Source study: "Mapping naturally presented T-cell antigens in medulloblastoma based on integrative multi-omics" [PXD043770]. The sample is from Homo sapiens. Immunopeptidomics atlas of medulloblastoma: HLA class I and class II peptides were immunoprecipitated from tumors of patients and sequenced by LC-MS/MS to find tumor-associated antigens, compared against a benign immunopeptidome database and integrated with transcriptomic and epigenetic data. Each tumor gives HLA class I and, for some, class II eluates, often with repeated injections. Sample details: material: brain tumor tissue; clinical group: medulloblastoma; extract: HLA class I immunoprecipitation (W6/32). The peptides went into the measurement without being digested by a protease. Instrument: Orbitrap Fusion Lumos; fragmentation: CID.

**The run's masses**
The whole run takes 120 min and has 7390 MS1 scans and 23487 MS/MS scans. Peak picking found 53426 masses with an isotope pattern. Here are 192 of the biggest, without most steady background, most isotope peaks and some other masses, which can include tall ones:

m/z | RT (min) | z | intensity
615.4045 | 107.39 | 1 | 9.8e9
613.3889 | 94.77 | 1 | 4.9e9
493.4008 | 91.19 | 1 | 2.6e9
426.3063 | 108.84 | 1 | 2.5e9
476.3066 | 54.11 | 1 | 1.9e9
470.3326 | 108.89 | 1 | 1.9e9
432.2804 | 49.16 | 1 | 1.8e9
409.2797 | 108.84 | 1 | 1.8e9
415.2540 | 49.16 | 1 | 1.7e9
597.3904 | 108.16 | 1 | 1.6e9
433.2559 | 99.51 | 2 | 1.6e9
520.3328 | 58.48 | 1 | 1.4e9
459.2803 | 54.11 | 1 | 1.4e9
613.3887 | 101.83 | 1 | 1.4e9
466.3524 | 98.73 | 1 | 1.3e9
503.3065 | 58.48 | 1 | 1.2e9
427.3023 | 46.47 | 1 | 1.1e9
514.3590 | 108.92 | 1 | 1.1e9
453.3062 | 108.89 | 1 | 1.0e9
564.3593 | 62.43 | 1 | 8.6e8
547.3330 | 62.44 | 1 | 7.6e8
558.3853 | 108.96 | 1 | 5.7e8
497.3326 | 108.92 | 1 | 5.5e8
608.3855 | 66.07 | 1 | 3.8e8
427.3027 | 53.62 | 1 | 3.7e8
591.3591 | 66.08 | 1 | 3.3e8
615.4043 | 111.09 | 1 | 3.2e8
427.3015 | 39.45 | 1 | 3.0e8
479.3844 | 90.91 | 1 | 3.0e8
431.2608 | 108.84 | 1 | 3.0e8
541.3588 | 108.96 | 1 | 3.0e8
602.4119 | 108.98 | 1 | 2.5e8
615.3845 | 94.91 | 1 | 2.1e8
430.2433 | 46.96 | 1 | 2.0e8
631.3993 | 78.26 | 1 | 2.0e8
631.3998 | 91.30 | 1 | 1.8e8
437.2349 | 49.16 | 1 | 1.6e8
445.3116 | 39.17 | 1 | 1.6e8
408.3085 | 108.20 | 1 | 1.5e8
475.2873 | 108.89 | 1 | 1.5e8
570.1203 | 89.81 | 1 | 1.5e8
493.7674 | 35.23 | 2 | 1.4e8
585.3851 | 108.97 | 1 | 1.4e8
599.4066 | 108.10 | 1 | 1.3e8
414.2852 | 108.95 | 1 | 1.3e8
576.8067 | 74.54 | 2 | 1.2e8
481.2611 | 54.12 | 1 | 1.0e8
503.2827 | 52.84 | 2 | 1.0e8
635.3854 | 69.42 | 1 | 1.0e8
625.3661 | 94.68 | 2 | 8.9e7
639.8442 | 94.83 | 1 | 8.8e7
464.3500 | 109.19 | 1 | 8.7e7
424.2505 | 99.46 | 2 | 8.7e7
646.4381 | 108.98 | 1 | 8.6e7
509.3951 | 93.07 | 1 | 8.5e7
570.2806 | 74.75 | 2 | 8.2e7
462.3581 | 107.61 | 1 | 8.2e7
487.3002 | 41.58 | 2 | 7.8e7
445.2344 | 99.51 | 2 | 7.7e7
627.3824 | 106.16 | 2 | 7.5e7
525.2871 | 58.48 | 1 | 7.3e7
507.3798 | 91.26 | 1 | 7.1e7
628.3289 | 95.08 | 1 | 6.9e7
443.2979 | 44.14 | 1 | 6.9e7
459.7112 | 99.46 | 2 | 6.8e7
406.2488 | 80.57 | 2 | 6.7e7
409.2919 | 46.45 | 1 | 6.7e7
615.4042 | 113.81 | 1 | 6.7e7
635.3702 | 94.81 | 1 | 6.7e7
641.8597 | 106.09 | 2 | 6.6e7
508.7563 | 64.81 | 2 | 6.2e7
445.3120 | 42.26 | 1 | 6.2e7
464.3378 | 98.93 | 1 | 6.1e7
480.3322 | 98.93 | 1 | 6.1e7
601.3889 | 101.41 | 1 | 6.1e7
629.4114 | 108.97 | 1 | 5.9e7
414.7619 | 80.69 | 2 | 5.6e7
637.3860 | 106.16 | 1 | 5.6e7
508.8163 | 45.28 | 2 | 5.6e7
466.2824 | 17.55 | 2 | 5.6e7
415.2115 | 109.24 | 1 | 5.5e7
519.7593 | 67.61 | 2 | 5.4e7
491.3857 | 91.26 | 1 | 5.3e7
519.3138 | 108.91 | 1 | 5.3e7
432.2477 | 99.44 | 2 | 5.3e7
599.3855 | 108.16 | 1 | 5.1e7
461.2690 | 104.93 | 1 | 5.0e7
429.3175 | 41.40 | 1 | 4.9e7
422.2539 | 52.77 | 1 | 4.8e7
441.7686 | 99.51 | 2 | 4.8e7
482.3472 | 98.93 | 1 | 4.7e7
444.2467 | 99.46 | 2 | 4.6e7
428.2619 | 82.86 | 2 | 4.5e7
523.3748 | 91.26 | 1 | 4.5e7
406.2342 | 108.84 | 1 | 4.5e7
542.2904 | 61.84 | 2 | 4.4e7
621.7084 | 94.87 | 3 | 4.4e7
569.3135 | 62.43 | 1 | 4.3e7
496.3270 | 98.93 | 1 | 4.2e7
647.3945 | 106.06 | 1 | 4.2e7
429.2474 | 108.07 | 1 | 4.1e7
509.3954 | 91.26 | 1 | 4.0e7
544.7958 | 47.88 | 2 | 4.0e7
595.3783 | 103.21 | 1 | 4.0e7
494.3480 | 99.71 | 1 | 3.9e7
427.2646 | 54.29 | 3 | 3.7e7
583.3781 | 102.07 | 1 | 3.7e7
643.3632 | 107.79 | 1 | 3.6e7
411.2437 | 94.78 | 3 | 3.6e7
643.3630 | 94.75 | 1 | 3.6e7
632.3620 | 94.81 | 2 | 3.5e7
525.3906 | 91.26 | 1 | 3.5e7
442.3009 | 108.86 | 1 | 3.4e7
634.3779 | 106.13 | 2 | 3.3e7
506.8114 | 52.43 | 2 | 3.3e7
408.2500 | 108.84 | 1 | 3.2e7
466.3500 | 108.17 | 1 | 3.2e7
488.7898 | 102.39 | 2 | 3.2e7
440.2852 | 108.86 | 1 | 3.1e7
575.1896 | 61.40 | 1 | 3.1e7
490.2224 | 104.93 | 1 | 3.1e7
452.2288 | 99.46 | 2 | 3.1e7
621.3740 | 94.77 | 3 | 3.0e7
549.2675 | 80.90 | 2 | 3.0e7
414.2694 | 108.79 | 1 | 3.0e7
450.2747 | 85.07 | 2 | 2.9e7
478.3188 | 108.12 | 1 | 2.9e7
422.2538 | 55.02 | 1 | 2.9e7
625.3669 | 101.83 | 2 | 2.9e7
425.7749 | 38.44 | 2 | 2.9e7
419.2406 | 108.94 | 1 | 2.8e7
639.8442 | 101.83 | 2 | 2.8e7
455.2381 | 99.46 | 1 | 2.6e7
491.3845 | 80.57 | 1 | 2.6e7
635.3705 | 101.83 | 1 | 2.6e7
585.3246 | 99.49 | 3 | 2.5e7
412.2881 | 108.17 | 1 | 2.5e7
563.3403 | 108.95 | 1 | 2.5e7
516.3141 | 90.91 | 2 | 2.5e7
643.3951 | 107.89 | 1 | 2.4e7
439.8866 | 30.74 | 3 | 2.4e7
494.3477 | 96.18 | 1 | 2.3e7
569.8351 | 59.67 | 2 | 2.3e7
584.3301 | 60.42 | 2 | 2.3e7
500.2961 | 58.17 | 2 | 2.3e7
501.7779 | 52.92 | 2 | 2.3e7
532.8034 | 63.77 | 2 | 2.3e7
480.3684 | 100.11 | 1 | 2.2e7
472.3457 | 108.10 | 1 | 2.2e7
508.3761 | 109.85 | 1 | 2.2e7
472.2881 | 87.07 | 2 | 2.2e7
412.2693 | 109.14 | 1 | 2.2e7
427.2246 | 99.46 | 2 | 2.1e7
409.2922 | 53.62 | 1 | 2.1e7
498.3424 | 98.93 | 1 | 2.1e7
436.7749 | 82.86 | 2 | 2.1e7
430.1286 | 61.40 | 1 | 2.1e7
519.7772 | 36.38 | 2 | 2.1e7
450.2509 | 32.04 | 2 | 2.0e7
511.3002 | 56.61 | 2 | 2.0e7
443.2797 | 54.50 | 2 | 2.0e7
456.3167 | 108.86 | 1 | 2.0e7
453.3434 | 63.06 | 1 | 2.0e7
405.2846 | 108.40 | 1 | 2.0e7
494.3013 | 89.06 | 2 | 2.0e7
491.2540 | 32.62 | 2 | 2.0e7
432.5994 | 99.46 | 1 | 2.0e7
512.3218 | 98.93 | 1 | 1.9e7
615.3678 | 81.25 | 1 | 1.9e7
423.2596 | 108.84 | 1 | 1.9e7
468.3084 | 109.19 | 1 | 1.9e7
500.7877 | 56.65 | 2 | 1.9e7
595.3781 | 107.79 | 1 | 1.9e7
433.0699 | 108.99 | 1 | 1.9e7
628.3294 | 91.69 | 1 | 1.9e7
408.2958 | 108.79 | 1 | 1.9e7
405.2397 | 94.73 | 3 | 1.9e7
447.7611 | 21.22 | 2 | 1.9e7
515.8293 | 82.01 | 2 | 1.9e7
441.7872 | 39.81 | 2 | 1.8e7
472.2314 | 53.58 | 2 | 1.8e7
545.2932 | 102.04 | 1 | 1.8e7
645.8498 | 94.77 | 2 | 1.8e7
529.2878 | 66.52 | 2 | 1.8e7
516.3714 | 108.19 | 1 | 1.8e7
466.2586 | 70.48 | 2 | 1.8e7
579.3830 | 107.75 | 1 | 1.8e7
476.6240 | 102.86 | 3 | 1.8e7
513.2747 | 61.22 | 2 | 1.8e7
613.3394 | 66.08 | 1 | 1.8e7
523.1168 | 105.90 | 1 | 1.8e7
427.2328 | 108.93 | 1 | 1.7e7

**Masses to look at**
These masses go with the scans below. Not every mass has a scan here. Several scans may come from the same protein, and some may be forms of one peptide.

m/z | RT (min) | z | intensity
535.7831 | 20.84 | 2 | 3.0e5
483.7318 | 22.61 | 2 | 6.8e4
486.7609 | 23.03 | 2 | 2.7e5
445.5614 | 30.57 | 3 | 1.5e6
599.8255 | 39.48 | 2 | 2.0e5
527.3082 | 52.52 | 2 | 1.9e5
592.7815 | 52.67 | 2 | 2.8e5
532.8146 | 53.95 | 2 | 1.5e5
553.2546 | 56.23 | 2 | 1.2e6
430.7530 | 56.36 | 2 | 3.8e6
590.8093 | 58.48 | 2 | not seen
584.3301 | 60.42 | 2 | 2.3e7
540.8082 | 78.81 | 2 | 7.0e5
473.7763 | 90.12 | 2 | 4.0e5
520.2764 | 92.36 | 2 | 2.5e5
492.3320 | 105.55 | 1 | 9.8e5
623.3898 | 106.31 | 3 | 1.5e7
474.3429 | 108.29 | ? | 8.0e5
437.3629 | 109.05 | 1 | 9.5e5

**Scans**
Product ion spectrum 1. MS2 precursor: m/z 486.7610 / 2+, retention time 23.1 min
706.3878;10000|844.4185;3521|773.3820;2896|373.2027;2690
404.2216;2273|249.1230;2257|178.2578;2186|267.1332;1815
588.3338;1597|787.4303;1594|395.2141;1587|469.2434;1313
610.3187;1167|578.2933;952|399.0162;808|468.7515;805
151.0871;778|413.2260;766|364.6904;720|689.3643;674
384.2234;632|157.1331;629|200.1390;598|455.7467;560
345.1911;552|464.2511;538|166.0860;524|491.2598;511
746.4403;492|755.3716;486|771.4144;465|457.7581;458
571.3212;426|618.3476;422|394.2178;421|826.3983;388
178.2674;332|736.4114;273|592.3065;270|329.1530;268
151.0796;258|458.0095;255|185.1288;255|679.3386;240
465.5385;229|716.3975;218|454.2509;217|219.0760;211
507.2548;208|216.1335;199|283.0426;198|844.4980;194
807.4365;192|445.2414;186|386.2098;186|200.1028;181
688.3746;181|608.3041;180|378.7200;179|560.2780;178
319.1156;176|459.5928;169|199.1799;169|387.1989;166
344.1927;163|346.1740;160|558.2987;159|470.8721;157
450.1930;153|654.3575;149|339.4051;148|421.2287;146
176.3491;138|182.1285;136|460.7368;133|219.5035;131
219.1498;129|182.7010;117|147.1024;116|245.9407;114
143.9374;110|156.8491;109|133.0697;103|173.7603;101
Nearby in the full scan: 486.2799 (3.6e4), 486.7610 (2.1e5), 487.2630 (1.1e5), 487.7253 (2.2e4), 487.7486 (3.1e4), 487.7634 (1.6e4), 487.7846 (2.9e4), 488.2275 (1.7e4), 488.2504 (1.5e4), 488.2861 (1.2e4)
Sequence: KAYGASKTF
ID confidence: 0.99
From: Replication protein A 70 kDa DNA-binding subunit (RPA1, P27694)
Ion assignments:
166.09 → y(1)
267.13 → y(2)
610.32 → y(6)
773.38 → y(7)
387.20 → y(7)^2
844.42 → y(8)
200.14 → b(2)
491.26 → b(5)
578.29 → b(6)
706.39 → b(7)
807.44 → b(8)
404.22 → b(8)^2
249.12 → y(2)-18
464.25 → y(4)-18
592.31 → y(6)-18
755.37 → y(7)-18
182.13 → b(2)-18
345.19 → b(3)-18
346.17 → b(3)-17
560.28 → b(6)-18
688.37 → b(7)-18
689.36 → b(7)-17
395.21 → b(8)-18^2
216.13 → int SK
344.19 → int GASK

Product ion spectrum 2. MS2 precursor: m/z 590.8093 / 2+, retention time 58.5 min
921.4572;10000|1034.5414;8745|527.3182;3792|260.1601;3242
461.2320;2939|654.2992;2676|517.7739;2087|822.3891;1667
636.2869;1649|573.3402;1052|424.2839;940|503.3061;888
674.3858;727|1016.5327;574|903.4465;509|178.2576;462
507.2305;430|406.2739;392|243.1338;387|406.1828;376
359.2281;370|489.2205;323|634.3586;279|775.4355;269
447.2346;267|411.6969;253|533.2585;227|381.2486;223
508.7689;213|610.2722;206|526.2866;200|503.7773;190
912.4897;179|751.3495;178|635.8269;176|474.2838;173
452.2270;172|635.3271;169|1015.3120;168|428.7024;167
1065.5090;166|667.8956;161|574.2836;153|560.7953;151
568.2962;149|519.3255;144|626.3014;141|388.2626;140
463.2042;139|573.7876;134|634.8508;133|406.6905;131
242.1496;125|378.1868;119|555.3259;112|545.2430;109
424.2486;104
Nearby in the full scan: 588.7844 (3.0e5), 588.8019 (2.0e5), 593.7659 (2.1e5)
Sequence: not identified

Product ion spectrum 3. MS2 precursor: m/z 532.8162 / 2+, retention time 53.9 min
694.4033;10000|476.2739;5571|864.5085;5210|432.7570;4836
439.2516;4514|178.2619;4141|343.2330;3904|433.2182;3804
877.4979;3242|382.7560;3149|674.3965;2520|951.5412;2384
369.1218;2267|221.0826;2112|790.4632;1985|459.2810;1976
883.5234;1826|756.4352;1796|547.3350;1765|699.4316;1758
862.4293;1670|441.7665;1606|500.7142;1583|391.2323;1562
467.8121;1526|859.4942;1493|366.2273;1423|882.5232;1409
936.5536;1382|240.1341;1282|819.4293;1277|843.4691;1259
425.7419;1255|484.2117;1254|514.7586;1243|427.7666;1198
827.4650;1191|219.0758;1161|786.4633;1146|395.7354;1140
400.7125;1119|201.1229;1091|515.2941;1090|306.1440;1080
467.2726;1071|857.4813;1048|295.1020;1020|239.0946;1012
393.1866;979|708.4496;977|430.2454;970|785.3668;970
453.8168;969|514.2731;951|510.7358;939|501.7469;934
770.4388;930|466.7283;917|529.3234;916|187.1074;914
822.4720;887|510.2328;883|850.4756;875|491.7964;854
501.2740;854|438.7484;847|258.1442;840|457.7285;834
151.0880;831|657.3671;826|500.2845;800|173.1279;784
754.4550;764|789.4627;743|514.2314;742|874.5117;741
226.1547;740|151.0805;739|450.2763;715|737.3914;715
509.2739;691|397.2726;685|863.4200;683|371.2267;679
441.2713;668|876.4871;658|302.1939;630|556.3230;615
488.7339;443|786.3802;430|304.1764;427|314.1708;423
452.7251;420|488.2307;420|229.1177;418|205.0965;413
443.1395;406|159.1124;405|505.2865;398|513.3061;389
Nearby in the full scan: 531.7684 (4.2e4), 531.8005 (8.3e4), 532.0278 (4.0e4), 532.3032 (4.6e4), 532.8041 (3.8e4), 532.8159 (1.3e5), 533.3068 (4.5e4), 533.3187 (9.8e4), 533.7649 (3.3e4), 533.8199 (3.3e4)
Sequence: ISGIFRPKF
ID confidence: 0.99
From: Tyrosine-protein kinase Fes/Fps (FES, P07332)
Ion assignments:
391.23 → y(3)
547.34 → y(4)
694.40 → y(5)
864.51 → y(7)
432.76 → y(7)^2
951.54 → y(8)
476.27 → y(8)^2
201.12 → b(2)
258.14 → b(3)
371.23 → b(4)
674.40 → b(6)
450.28 → b(8)^2
529.32 → y(4)-18
790.46 → y(6)-17
395.74 → y(6)-17^2
467.27 → y(8)-18^2
240.13 → b(3)-18
500.28 → b(5)-18
657.37 → b(6)-17
882.52 → b(8)-17
441.27 → b(8)-18^2
441.77 → b(8)-17^2
173.13 → a(2)
343.23 → a(4)

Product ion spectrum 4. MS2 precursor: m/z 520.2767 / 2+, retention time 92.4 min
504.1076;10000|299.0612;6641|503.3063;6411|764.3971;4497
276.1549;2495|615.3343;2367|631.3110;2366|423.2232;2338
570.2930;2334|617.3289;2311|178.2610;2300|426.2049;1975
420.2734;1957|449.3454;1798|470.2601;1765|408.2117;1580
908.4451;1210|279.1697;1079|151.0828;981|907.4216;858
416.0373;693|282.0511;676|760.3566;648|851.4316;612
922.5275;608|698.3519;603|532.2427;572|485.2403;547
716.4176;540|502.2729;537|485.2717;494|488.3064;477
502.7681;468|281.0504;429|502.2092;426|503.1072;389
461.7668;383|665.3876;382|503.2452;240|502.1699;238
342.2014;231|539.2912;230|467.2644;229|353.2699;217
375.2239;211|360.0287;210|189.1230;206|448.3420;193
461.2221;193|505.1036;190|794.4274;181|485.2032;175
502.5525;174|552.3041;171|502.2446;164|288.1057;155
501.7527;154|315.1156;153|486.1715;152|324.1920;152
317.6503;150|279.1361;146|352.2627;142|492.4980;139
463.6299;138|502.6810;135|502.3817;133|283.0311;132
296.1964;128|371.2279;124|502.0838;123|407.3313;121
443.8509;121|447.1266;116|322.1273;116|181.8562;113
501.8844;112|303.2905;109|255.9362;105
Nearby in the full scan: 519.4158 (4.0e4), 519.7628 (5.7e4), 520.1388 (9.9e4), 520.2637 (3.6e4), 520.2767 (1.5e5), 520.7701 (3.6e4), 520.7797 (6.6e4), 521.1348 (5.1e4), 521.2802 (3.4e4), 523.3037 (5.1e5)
Sequence: EIVQFFSGL
ID confidence: 0.98
From: Heterogeneous nuclear ribonucleoprotein F (HNRNPF, P52597) (or a close relative)
Ion assignments:
189.12 → y(2)
276.15 → y(3)
423.22 → y(4)
570.29 → y(5)
698.35 → y(6)
342.20 → b(3)
470.26 → b(4)
617.33 → b(5)
764.40 → b(6)
851.43 → b(7)
908.45 → b(8)
324.19 → b(3)-18

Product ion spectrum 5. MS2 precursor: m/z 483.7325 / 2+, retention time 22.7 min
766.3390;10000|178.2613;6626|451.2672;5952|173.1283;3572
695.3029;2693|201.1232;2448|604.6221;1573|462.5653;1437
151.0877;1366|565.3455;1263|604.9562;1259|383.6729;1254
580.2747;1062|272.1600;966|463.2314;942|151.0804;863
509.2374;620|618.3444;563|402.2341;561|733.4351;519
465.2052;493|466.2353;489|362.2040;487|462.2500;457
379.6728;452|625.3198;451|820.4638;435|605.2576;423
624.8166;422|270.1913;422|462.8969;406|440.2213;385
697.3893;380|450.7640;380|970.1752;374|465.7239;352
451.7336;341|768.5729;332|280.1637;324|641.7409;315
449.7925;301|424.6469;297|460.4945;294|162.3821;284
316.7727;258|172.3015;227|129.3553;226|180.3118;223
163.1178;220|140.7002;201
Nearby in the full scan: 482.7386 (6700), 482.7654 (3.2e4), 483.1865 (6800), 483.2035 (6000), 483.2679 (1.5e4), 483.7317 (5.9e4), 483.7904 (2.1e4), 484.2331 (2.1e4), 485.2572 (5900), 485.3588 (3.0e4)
Sequence: SLADAM(+15.99)SQK
ID confidence: 0.99
From: Signal transducer and activator of transcription 5B (STAT5B, P51692)
Ion assignments:
362.20 → y(3)
509.24 → y(4)
580.27 → y(5)
695.30 → y(6)
766.34 → y(7)
383.67 → y(7)^2
201.12 → b(2)
272.16 → b(3)
605.26 → b(6)
173.13 → a(2)
451.73 → p-64^2

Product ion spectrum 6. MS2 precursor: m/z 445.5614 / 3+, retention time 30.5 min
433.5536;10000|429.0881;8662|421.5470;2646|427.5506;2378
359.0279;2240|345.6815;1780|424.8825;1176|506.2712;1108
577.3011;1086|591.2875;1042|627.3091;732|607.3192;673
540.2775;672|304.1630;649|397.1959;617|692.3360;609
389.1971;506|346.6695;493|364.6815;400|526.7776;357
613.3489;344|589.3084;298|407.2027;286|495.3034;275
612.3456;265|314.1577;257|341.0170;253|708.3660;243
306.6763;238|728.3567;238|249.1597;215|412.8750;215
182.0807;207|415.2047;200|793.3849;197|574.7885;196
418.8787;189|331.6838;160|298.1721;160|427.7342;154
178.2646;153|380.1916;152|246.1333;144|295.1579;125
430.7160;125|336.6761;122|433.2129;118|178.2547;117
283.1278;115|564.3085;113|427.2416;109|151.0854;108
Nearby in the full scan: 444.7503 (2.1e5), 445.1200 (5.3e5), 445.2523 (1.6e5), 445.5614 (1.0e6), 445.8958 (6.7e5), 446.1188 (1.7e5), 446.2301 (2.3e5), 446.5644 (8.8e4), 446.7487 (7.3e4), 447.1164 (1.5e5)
Sequence: RSYVTTSTRTY
ID confidence: 0.99
From: Vimentin (VIM, P08670)
Ion assignments:
182.08 → y(1)
283.13 → y(2)
540.28 → y(4)
627.31 → y(5)
314.16 → y(5)^2
728.36 → y(6)
364.68 → y(6)^2
415.20 → y(7)^2
407.20 → b(3)
506.27 → b(4)
607.32 → b(5)
304.16 → b(5)^2
708.37 → b(6)
526.78 → b(9)^2
577.30 → b(10)^2
589.31 → b(5)-18
295.16 → b(5)-18^2
345.68 → b(6)-18^2

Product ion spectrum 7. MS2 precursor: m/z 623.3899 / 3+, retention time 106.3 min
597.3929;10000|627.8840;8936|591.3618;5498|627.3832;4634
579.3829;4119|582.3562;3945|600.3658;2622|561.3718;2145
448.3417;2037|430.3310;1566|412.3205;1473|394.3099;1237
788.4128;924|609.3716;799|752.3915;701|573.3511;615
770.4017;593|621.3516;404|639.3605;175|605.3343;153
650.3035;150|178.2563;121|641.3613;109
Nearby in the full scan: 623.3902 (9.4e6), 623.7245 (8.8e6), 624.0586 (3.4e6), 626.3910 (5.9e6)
Sequence: no reliable match

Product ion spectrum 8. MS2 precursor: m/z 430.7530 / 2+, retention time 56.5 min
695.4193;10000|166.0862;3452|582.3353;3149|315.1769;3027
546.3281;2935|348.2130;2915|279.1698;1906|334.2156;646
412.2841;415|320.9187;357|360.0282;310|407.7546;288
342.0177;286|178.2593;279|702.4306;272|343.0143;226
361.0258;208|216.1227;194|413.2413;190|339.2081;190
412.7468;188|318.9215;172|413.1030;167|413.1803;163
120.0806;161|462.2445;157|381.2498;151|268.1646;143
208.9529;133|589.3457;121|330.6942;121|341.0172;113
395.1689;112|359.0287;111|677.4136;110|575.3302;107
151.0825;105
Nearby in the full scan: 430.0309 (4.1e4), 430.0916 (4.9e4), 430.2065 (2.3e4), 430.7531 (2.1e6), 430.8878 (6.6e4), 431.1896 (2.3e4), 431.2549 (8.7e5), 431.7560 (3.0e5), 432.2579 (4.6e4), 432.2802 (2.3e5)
Sequence: ASRPGLLF
ID confidence: 0.99
From: Platelet factor 4 (PF4, P02776)
Ion assignments:
166.09 → y(1)
279.17 → y(2)
546.33 → y(5)
702.43 → y(6)
315.18 → b(3)
582.34 → b(6)
695.42 → b(7)
348.21 → b(7)^2
677.41 → b(7)-18
339.21 → b(7)-18^2
268.16 → int PGL
381.25 → int PGLL
120.08 → Imm-F

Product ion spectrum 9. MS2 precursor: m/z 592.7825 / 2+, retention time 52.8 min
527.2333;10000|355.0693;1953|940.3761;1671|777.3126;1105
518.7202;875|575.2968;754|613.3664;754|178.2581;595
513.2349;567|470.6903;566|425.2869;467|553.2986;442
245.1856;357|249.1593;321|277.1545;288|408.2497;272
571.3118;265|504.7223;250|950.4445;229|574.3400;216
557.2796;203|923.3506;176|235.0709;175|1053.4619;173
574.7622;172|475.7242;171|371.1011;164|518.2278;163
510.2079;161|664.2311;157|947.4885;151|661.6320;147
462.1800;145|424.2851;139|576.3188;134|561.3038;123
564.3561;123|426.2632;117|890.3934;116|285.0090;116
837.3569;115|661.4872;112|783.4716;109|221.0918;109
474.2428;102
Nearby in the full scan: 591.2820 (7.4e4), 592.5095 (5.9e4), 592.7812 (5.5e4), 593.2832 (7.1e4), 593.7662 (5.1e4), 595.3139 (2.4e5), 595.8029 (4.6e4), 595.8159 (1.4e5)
Sequence: unknown

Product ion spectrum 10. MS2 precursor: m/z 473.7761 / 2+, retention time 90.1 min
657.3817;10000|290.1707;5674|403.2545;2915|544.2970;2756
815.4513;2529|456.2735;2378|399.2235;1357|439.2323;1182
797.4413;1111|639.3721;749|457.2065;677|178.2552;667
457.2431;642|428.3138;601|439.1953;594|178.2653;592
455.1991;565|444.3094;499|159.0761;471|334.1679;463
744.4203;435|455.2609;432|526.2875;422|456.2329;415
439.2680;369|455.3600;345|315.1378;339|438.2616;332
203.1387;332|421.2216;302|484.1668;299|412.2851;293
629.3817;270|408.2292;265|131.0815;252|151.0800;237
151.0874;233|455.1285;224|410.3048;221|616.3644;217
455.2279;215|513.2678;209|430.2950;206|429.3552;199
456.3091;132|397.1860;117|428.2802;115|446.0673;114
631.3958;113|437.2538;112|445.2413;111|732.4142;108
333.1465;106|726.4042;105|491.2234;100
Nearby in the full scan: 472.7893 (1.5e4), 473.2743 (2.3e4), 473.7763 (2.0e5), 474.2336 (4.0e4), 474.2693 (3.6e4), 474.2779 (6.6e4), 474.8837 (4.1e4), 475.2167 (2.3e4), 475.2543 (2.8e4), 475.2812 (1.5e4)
Sequence: TITDIISAL
ID confidence: 0.99
From: Signal transducer and activator of transcription 5B (STAT5B, P51692) (or a close relative)
Ion assignments:
203.14 → y(2)
290.17 → y(3)
403.25 → y(4)
732.41 → y(7)
544.30 → b(5)
657.38 → b(6)
744.42 → b(7)
815.45 → b(8)
526.29 → b(5)-18
639.37 → b(6)-18
726.40 → b(7)-18
797.44 → b(8)-18
131.08 → int SA-28
159.08 → int SA

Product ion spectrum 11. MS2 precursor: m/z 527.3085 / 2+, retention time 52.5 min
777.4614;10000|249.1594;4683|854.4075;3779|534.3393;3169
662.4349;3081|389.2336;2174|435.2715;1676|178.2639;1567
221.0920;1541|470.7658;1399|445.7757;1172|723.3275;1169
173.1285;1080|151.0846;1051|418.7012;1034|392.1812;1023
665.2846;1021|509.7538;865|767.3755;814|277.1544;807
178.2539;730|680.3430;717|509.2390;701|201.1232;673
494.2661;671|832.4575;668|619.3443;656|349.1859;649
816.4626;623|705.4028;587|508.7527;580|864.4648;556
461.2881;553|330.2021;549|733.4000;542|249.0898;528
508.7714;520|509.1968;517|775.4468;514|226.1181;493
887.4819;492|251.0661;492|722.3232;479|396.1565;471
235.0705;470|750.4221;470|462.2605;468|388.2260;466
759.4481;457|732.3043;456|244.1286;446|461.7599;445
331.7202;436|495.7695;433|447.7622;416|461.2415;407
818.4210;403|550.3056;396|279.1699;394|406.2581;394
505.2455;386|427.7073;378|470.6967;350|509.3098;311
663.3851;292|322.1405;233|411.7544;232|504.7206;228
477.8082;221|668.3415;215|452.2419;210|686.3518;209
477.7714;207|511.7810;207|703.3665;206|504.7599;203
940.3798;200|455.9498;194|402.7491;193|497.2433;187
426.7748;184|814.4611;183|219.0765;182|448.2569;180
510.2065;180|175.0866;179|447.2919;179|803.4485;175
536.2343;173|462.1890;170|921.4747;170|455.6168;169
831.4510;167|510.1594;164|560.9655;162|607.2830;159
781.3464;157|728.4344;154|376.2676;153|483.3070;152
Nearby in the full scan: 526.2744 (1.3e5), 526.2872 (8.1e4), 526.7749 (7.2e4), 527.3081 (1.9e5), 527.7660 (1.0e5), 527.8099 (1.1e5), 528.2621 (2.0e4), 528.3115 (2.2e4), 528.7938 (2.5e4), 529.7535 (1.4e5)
Sequence: YIDKVRFL
ID confidence: 0.99
From: Vimentin (VIM, P08670)
Ion assignments:
279.17 → y(2)
435.27 → y(3)
534.34 → y(4)
662.43 → y(5)
331.72 → y(5)^2
777.46 → y(6)
389.23 → y(6)^2
445.78 → y(7)^2
277.15 → b(2)
392.18 → b(3)
619.34 → b(5)
775.45 → b(6)
388.23 → b(6)^2
461.76 → b(7)^2
759.45 → y(6)-18
249.16 → a(2)
244.13 → int DK
462.26 → b(7)^2 iso1

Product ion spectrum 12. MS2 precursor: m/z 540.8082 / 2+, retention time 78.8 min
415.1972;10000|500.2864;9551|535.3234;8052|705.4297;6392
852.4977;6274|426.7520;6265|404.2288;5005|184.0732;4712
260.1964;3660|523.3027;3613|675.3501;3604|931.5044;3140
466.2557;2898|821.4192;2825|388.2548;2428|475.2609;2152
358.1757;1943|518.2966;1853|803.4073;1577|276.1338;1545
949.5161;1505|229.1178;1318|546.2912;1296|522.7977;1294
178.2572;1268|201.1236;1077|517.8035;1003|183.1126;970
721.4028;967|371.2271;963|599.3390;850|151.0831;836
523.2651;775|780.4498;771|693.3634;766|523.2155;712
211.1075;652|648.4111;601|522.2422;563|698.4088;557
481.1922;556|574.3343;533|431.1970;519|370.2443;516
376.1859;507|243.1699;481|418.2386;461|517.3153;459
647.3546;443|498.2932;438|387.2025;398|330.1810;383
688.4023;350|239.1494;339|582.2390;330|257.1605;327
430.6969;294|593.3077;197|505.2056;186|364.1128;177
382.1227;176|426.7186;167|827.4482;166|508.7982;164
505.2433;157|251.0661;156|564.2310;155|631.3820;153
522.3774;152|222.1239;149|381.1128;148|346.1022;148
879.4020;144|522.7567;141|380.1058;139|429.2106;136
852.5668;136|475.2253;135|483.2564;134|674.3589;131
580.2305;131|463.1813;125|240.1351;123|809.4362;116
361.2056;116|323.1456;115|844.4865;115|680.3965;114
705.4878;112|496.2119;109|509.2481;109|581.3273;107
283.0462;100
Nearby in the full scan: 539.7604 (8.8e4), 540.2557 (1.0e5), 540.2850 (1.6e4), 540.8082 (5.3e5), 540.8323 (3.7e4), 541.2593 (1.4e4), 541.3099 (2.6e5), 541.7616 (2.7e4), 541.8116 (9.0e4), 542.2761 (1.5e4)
Sequence: EVFGLFQKL
ID confidence: 0.99
From: Desmoplakin (DSP, P15924)
Ion assignments:
260.20 → y(2)
388.25 → y(3)
535.32 → y(4)
648.41 → y(5)
705.43 → y(6)
852.50 → y(7)
426.75 → y(7)^2
229.12 → b(2)
376.19 → b(3)
546.29 → b(5)
693.36 → b(6)
821.42 → b(7)
949.52 → b(8)
475.26 → b(8)^2
243.17 → y(2)-17
370.24 → y(3)-18
371.23 → y(3)-17
517.32 → y(4)-18
518.30 → y(4)-17
631.38 → y(5)-17
688.40 → y(6)-17
418.24 → y(7)-17^2
211.11 → b(2)-18
358.18 → b(3)-18
415.20 → b(4)-18
675.35 → b(6)-18
803.41 → b(7)-18
931.50 → b(8)-18
466.26 → b(8)-18^2
201.12 → a(2)
257.16 → int QK
276.13 → int FQ
404.23 → int FQK

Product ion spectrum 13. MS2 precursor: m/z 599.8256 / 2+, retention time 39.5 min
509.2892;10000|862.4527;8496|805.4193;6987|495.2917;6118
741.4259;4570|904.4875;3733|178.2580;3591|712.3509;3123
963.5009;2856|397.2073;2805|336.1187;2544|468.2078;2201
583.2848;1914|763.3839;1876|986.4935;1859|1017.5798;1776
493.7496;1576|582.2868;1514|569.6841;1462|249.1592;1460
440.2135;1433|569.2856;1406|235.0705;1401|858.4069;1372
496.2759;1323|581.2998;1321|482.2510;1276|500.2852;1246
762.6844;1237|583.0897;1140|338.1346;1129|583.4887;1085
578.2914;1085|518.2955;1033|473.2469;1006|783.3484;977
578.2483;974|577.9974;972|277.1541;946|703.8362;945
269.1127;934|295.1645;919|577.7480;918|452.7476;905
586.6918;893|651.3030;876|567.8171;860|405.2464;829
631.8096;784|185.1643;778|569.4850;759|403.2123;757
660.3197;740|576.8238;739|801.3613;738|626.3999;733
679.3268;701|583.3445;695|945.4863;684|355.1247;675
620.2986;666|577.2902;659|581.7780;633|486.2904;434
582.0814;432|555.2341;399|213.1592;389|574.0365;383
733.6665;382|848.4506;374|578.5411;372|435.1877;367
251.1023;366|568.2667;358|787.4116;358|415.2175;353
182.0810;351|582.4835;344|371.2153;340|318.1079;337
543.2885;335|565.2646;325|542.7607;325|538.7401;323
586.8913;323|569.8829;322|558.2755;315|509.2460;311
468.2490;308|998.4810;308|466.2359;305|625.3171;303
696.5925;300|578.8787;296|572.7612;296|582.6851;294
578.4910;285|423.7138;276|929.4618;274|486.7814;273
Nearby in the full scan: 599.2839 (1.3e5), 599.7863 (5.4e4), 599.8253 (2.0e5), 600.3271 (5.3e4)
Sequence: LVKREDYLY
ID confidence: 0.99
From: NADH dehydrogenase [ubiquinone] 1 subunit C2 (NDUFC2, O95298) (or a close relative)
Ion assignments:
182.08 → y(1)
295.16 → y(2)
858.41 → y(6)
986.49 → y(7)
493.75 → y(7)^2
543.29 → y(8)^2
213.16 → b(2)
626.40 → b(5)
741.43 → b(6)
371.22 → b(6)^2
904.49 → b(7)
452.75 → b(7)^2
1017.58 → b(8)
509.29 → b(8)^2
277.15 → y(2)-18
500.29 → b(8)-18^2
185.16 → a(2)

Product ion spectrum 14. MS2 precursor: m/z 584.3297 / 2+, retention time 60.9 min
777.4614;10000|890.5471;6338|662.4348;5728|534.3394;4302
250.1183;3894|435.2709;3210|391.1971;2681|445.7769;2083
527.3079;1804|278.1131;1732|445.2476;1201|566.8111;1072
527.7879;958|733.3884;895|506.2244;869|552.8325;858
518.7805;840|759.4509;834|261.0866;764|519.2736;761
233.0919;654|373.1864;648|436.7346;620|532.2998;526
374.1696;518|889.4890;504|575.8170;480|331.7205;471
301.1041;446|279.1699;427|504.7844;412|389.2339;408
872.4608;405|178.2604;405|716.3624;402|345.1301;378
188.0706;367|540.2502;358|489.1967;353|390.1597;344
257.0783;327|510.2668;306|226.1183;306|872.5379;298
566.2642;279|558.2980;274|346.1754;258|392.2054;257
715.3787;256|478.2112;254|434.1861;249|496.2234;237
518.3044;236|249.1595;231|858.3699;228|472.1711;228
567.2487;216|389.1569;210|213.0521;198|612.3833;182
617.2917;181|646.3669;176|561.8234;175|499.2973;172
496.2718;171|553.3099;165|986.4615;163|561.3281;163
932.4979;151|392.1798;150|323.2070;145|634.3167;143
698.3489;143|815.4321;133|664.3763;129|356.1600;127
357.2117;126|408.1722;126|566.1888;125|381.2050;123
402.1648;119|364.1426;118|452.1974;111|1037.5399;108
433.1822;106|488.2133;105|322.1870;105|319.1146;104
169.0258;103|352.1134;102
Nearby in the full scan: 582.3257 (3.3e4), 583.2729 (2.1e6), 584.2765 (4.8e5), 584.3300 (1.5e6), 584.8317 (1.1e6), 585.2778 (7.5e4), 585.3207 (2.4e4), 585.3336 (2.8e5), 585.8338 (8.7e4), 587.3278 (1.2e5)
Against scan 11, this peptide measures about 114.04 Da heavier. Shared peaks include scan 11's y(2), y(3), y(4), y(5), y(5)^2, y(6), y(6)^2 and y(7)^2. Shifted by that mass, divided by the ion's charge: that scan's b(2) to 391.20 (b(3) here), b(3) to 506.22 (b(4) here), b(5) to 733.39 (b(6) here), b(6) to 889.49 (b(7) here), b(6)^2 to 445.25 (b(7)^2 here).
Sequence: NYIDKVRFL
ID confidence: 0.99
From: Vimentin (VIM, P08670)
Ion assignments:
279.17 → y(2)
435.27 → y(3)
534.34 → y(4)
662.43 → y(5)
331.72 → y(5)^2
777.46 → y(6)
389.23 → y(6)^2
890.55 → y(7)
445.78 → y(7)^2
527.31 → y(8)^2
278.11 → b(2)
391.20 → b(3)
506.22 → b(4)
634.32 → b(5)
733.39 → b(6)
889.49 → b(7)
445.25 → b(7)^2
518.78 → b(8)^2
323.21 → y(5)-17^2
759.45 → y(6)-18
872.54 → y(7)-18
518.30 → y(8)-18^2
261.09 → b(2)-17
373.19 → b(3)-18
374.17 → b(3)-17
488.21 → b(4)-18
489.20 → b(4)-17
617.29 → b(5)-17
715.38 → b(6)-18
716.36 → b(6)-17
872.46 → b(7)-17
436.73 → b(7)-17^2
510.27 → b(8)-17^2
250.12 → a(2)
575.82 → p-17^2
357.21 → int IDK
392.18 → int YID
499.30 → int DKVR

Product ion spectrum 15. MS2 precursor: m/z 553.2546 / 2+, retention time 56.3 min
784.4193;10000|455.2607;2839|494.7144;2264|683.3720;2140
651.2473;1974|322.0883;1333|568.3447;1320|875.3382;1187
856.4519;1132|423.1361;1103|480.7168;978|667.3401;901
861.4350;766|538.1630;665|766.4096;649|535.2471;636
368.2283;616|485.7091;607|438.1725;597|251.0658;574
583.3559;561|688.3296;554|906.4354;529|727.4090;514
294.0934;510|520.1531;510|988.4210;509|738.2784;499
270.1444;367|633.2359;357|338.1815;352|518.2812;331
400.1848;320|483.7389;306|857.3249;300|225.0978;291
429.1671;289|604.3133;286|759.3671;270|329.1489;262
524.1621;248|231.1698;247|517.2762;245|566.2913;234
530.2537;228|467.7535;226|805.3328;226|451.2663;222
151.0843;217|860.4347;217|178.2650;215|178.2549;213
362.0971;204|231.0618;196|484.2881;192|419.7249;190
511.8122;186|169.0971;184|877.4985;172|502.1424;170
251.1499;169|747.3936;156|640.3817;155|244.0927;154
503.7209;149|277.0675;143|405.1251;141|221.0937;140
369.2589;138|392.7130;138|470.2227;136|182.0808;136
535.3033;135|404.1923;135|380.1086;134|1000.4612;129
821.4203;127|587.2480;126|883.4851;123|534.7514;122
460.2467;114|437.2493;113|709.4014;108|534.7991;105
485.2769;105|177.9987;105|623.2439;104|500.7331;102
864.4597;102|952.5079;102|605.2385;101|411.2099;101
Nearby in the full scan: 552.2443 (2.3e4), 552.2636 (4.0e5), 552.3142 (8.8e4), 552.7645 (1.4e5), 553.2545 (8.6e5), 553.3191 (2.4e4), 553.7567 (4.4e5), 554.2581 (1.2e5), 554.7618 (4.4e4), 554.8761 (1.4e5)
Sequence: no reliable match

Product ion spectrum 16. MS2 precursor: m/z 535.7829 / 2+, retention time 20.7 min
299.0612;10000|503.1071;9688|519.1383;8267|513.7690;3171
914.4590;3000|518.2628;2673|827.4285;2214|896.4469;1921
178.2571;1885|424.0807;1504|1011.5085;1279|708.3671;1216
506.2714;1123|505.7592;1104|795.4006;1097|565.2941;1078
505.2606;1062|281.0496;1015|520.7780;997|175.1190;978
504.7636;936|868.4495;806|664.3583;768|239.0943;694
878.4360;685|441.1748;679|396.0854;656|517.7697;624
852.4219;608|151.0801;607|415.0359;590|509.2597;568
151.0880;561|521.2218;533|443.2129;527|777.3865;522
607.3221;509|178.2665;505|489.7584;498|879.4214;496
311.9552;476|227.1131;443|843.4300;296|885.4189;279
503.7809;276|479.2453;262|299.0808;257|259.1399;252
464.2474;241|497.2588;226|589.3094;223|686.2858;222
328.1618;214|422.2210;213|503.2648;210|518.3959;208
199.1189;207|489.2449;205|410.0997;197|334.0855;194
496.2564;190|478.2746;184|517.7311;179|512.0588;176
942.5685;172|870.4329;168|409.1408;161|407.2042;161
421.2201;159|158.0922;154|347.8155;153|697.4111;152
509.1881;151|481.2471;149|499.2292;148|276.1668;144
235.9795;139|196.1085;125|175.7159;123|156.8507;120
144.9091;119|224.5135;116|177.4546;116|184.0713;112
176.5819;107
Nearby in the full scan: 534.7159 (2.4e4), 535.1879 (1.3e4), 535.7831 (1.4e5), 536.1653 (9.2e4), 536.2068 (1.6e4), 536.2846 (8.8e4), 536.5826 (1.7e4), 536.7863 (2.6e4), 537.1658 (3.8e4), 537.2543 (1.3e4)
Compared with scan 6, the neutral mass is about 264.11 Da lighter. Recurring here: that scan's b(3), b(4), b(5) and b(6). Moved by the same mass: that scan's y(4) to 276.17 (y(2) here), y(6) to 464.25 (y(4) here).
Sequence: RSYVTTSTR
ID confidence: 0.99
From: Vimentin (VIM, P08670)
Ion assignments:
175.12 → y(1)
276.17 → y(2)
464.25 → y(4)
565.29 → y(5)
664.36 → y(6)
827.43 → y(7)
914.46 → y(8)
407.20 → b(3)
506.27 → b(4)
607.32 → b(5)
708.37 → b(6)
795.40 → b(7)
896.45 → b(8)
158.09 → y(1)-17
259.14 → y(2)-17
227.11 → b(2)-17
489.24 → b(4)-17
589.31 → b(5)-18
777.39 → b(7)-18
878.44 → b(8)-18
879.42 → b(8)-17
478.27 → a(4)
868.45 → a(8)

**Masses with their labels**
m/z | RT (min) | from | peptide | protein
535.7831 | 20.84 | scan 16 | RSYVTTSTR | VIM
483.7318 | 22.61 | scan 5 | SLADAM(+15.99)SQK | STAT5B
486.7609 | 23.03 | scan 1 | KAYGASKTF | RPA1
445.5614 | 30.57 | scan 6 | RSYVTTSTRTY | VIM
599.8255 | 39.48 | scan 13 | LVKREDYLY | NDUFC2 (or a close relative)
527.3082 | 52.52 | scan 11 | YIDKVRFL | VIM
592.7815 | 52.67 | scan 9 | not assigned | -
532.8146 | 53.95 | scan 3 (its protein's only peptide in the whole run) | ISGIFRPKF | FES (rests on one peptide)
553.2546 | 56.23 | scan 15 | not assigned | -
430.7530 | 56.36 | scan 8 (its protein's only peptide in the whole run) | ASRPGLLF | PF4 (rests on one peptide)
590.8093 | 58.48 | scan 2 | not assigned | -
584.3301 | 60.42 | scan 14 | NYIDKVRFL | VIM
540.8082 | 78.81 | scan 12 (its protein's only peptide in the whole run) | EVFGLFQKL | DSP (rests on one peptide)
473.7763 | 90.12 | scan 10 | TITDIISAL | STAT5B (or a close relative)
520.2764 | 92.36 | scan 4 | EIVQFFSGL | HNRNPF (or a close relative)
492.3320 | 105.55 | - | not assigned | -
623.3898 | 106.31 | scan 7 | not assigned | -
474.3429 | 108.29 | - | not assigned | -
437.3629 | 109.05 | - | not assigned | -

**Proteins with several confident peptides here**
- Scans 5 and 10: 2 peptides of Signal transducer and activator of transcription 5B (STAT5B, P51692). These scans cover residues 132-140 and 319-327 of its 787 residues. 1 of the peptides could also come from a close relative.
- Scans 6, 11, 14 and 16: 4 peptides of Vimentin (VIM, P08670). These scans cover residues 28-38 and 116-124 of its 466 residues.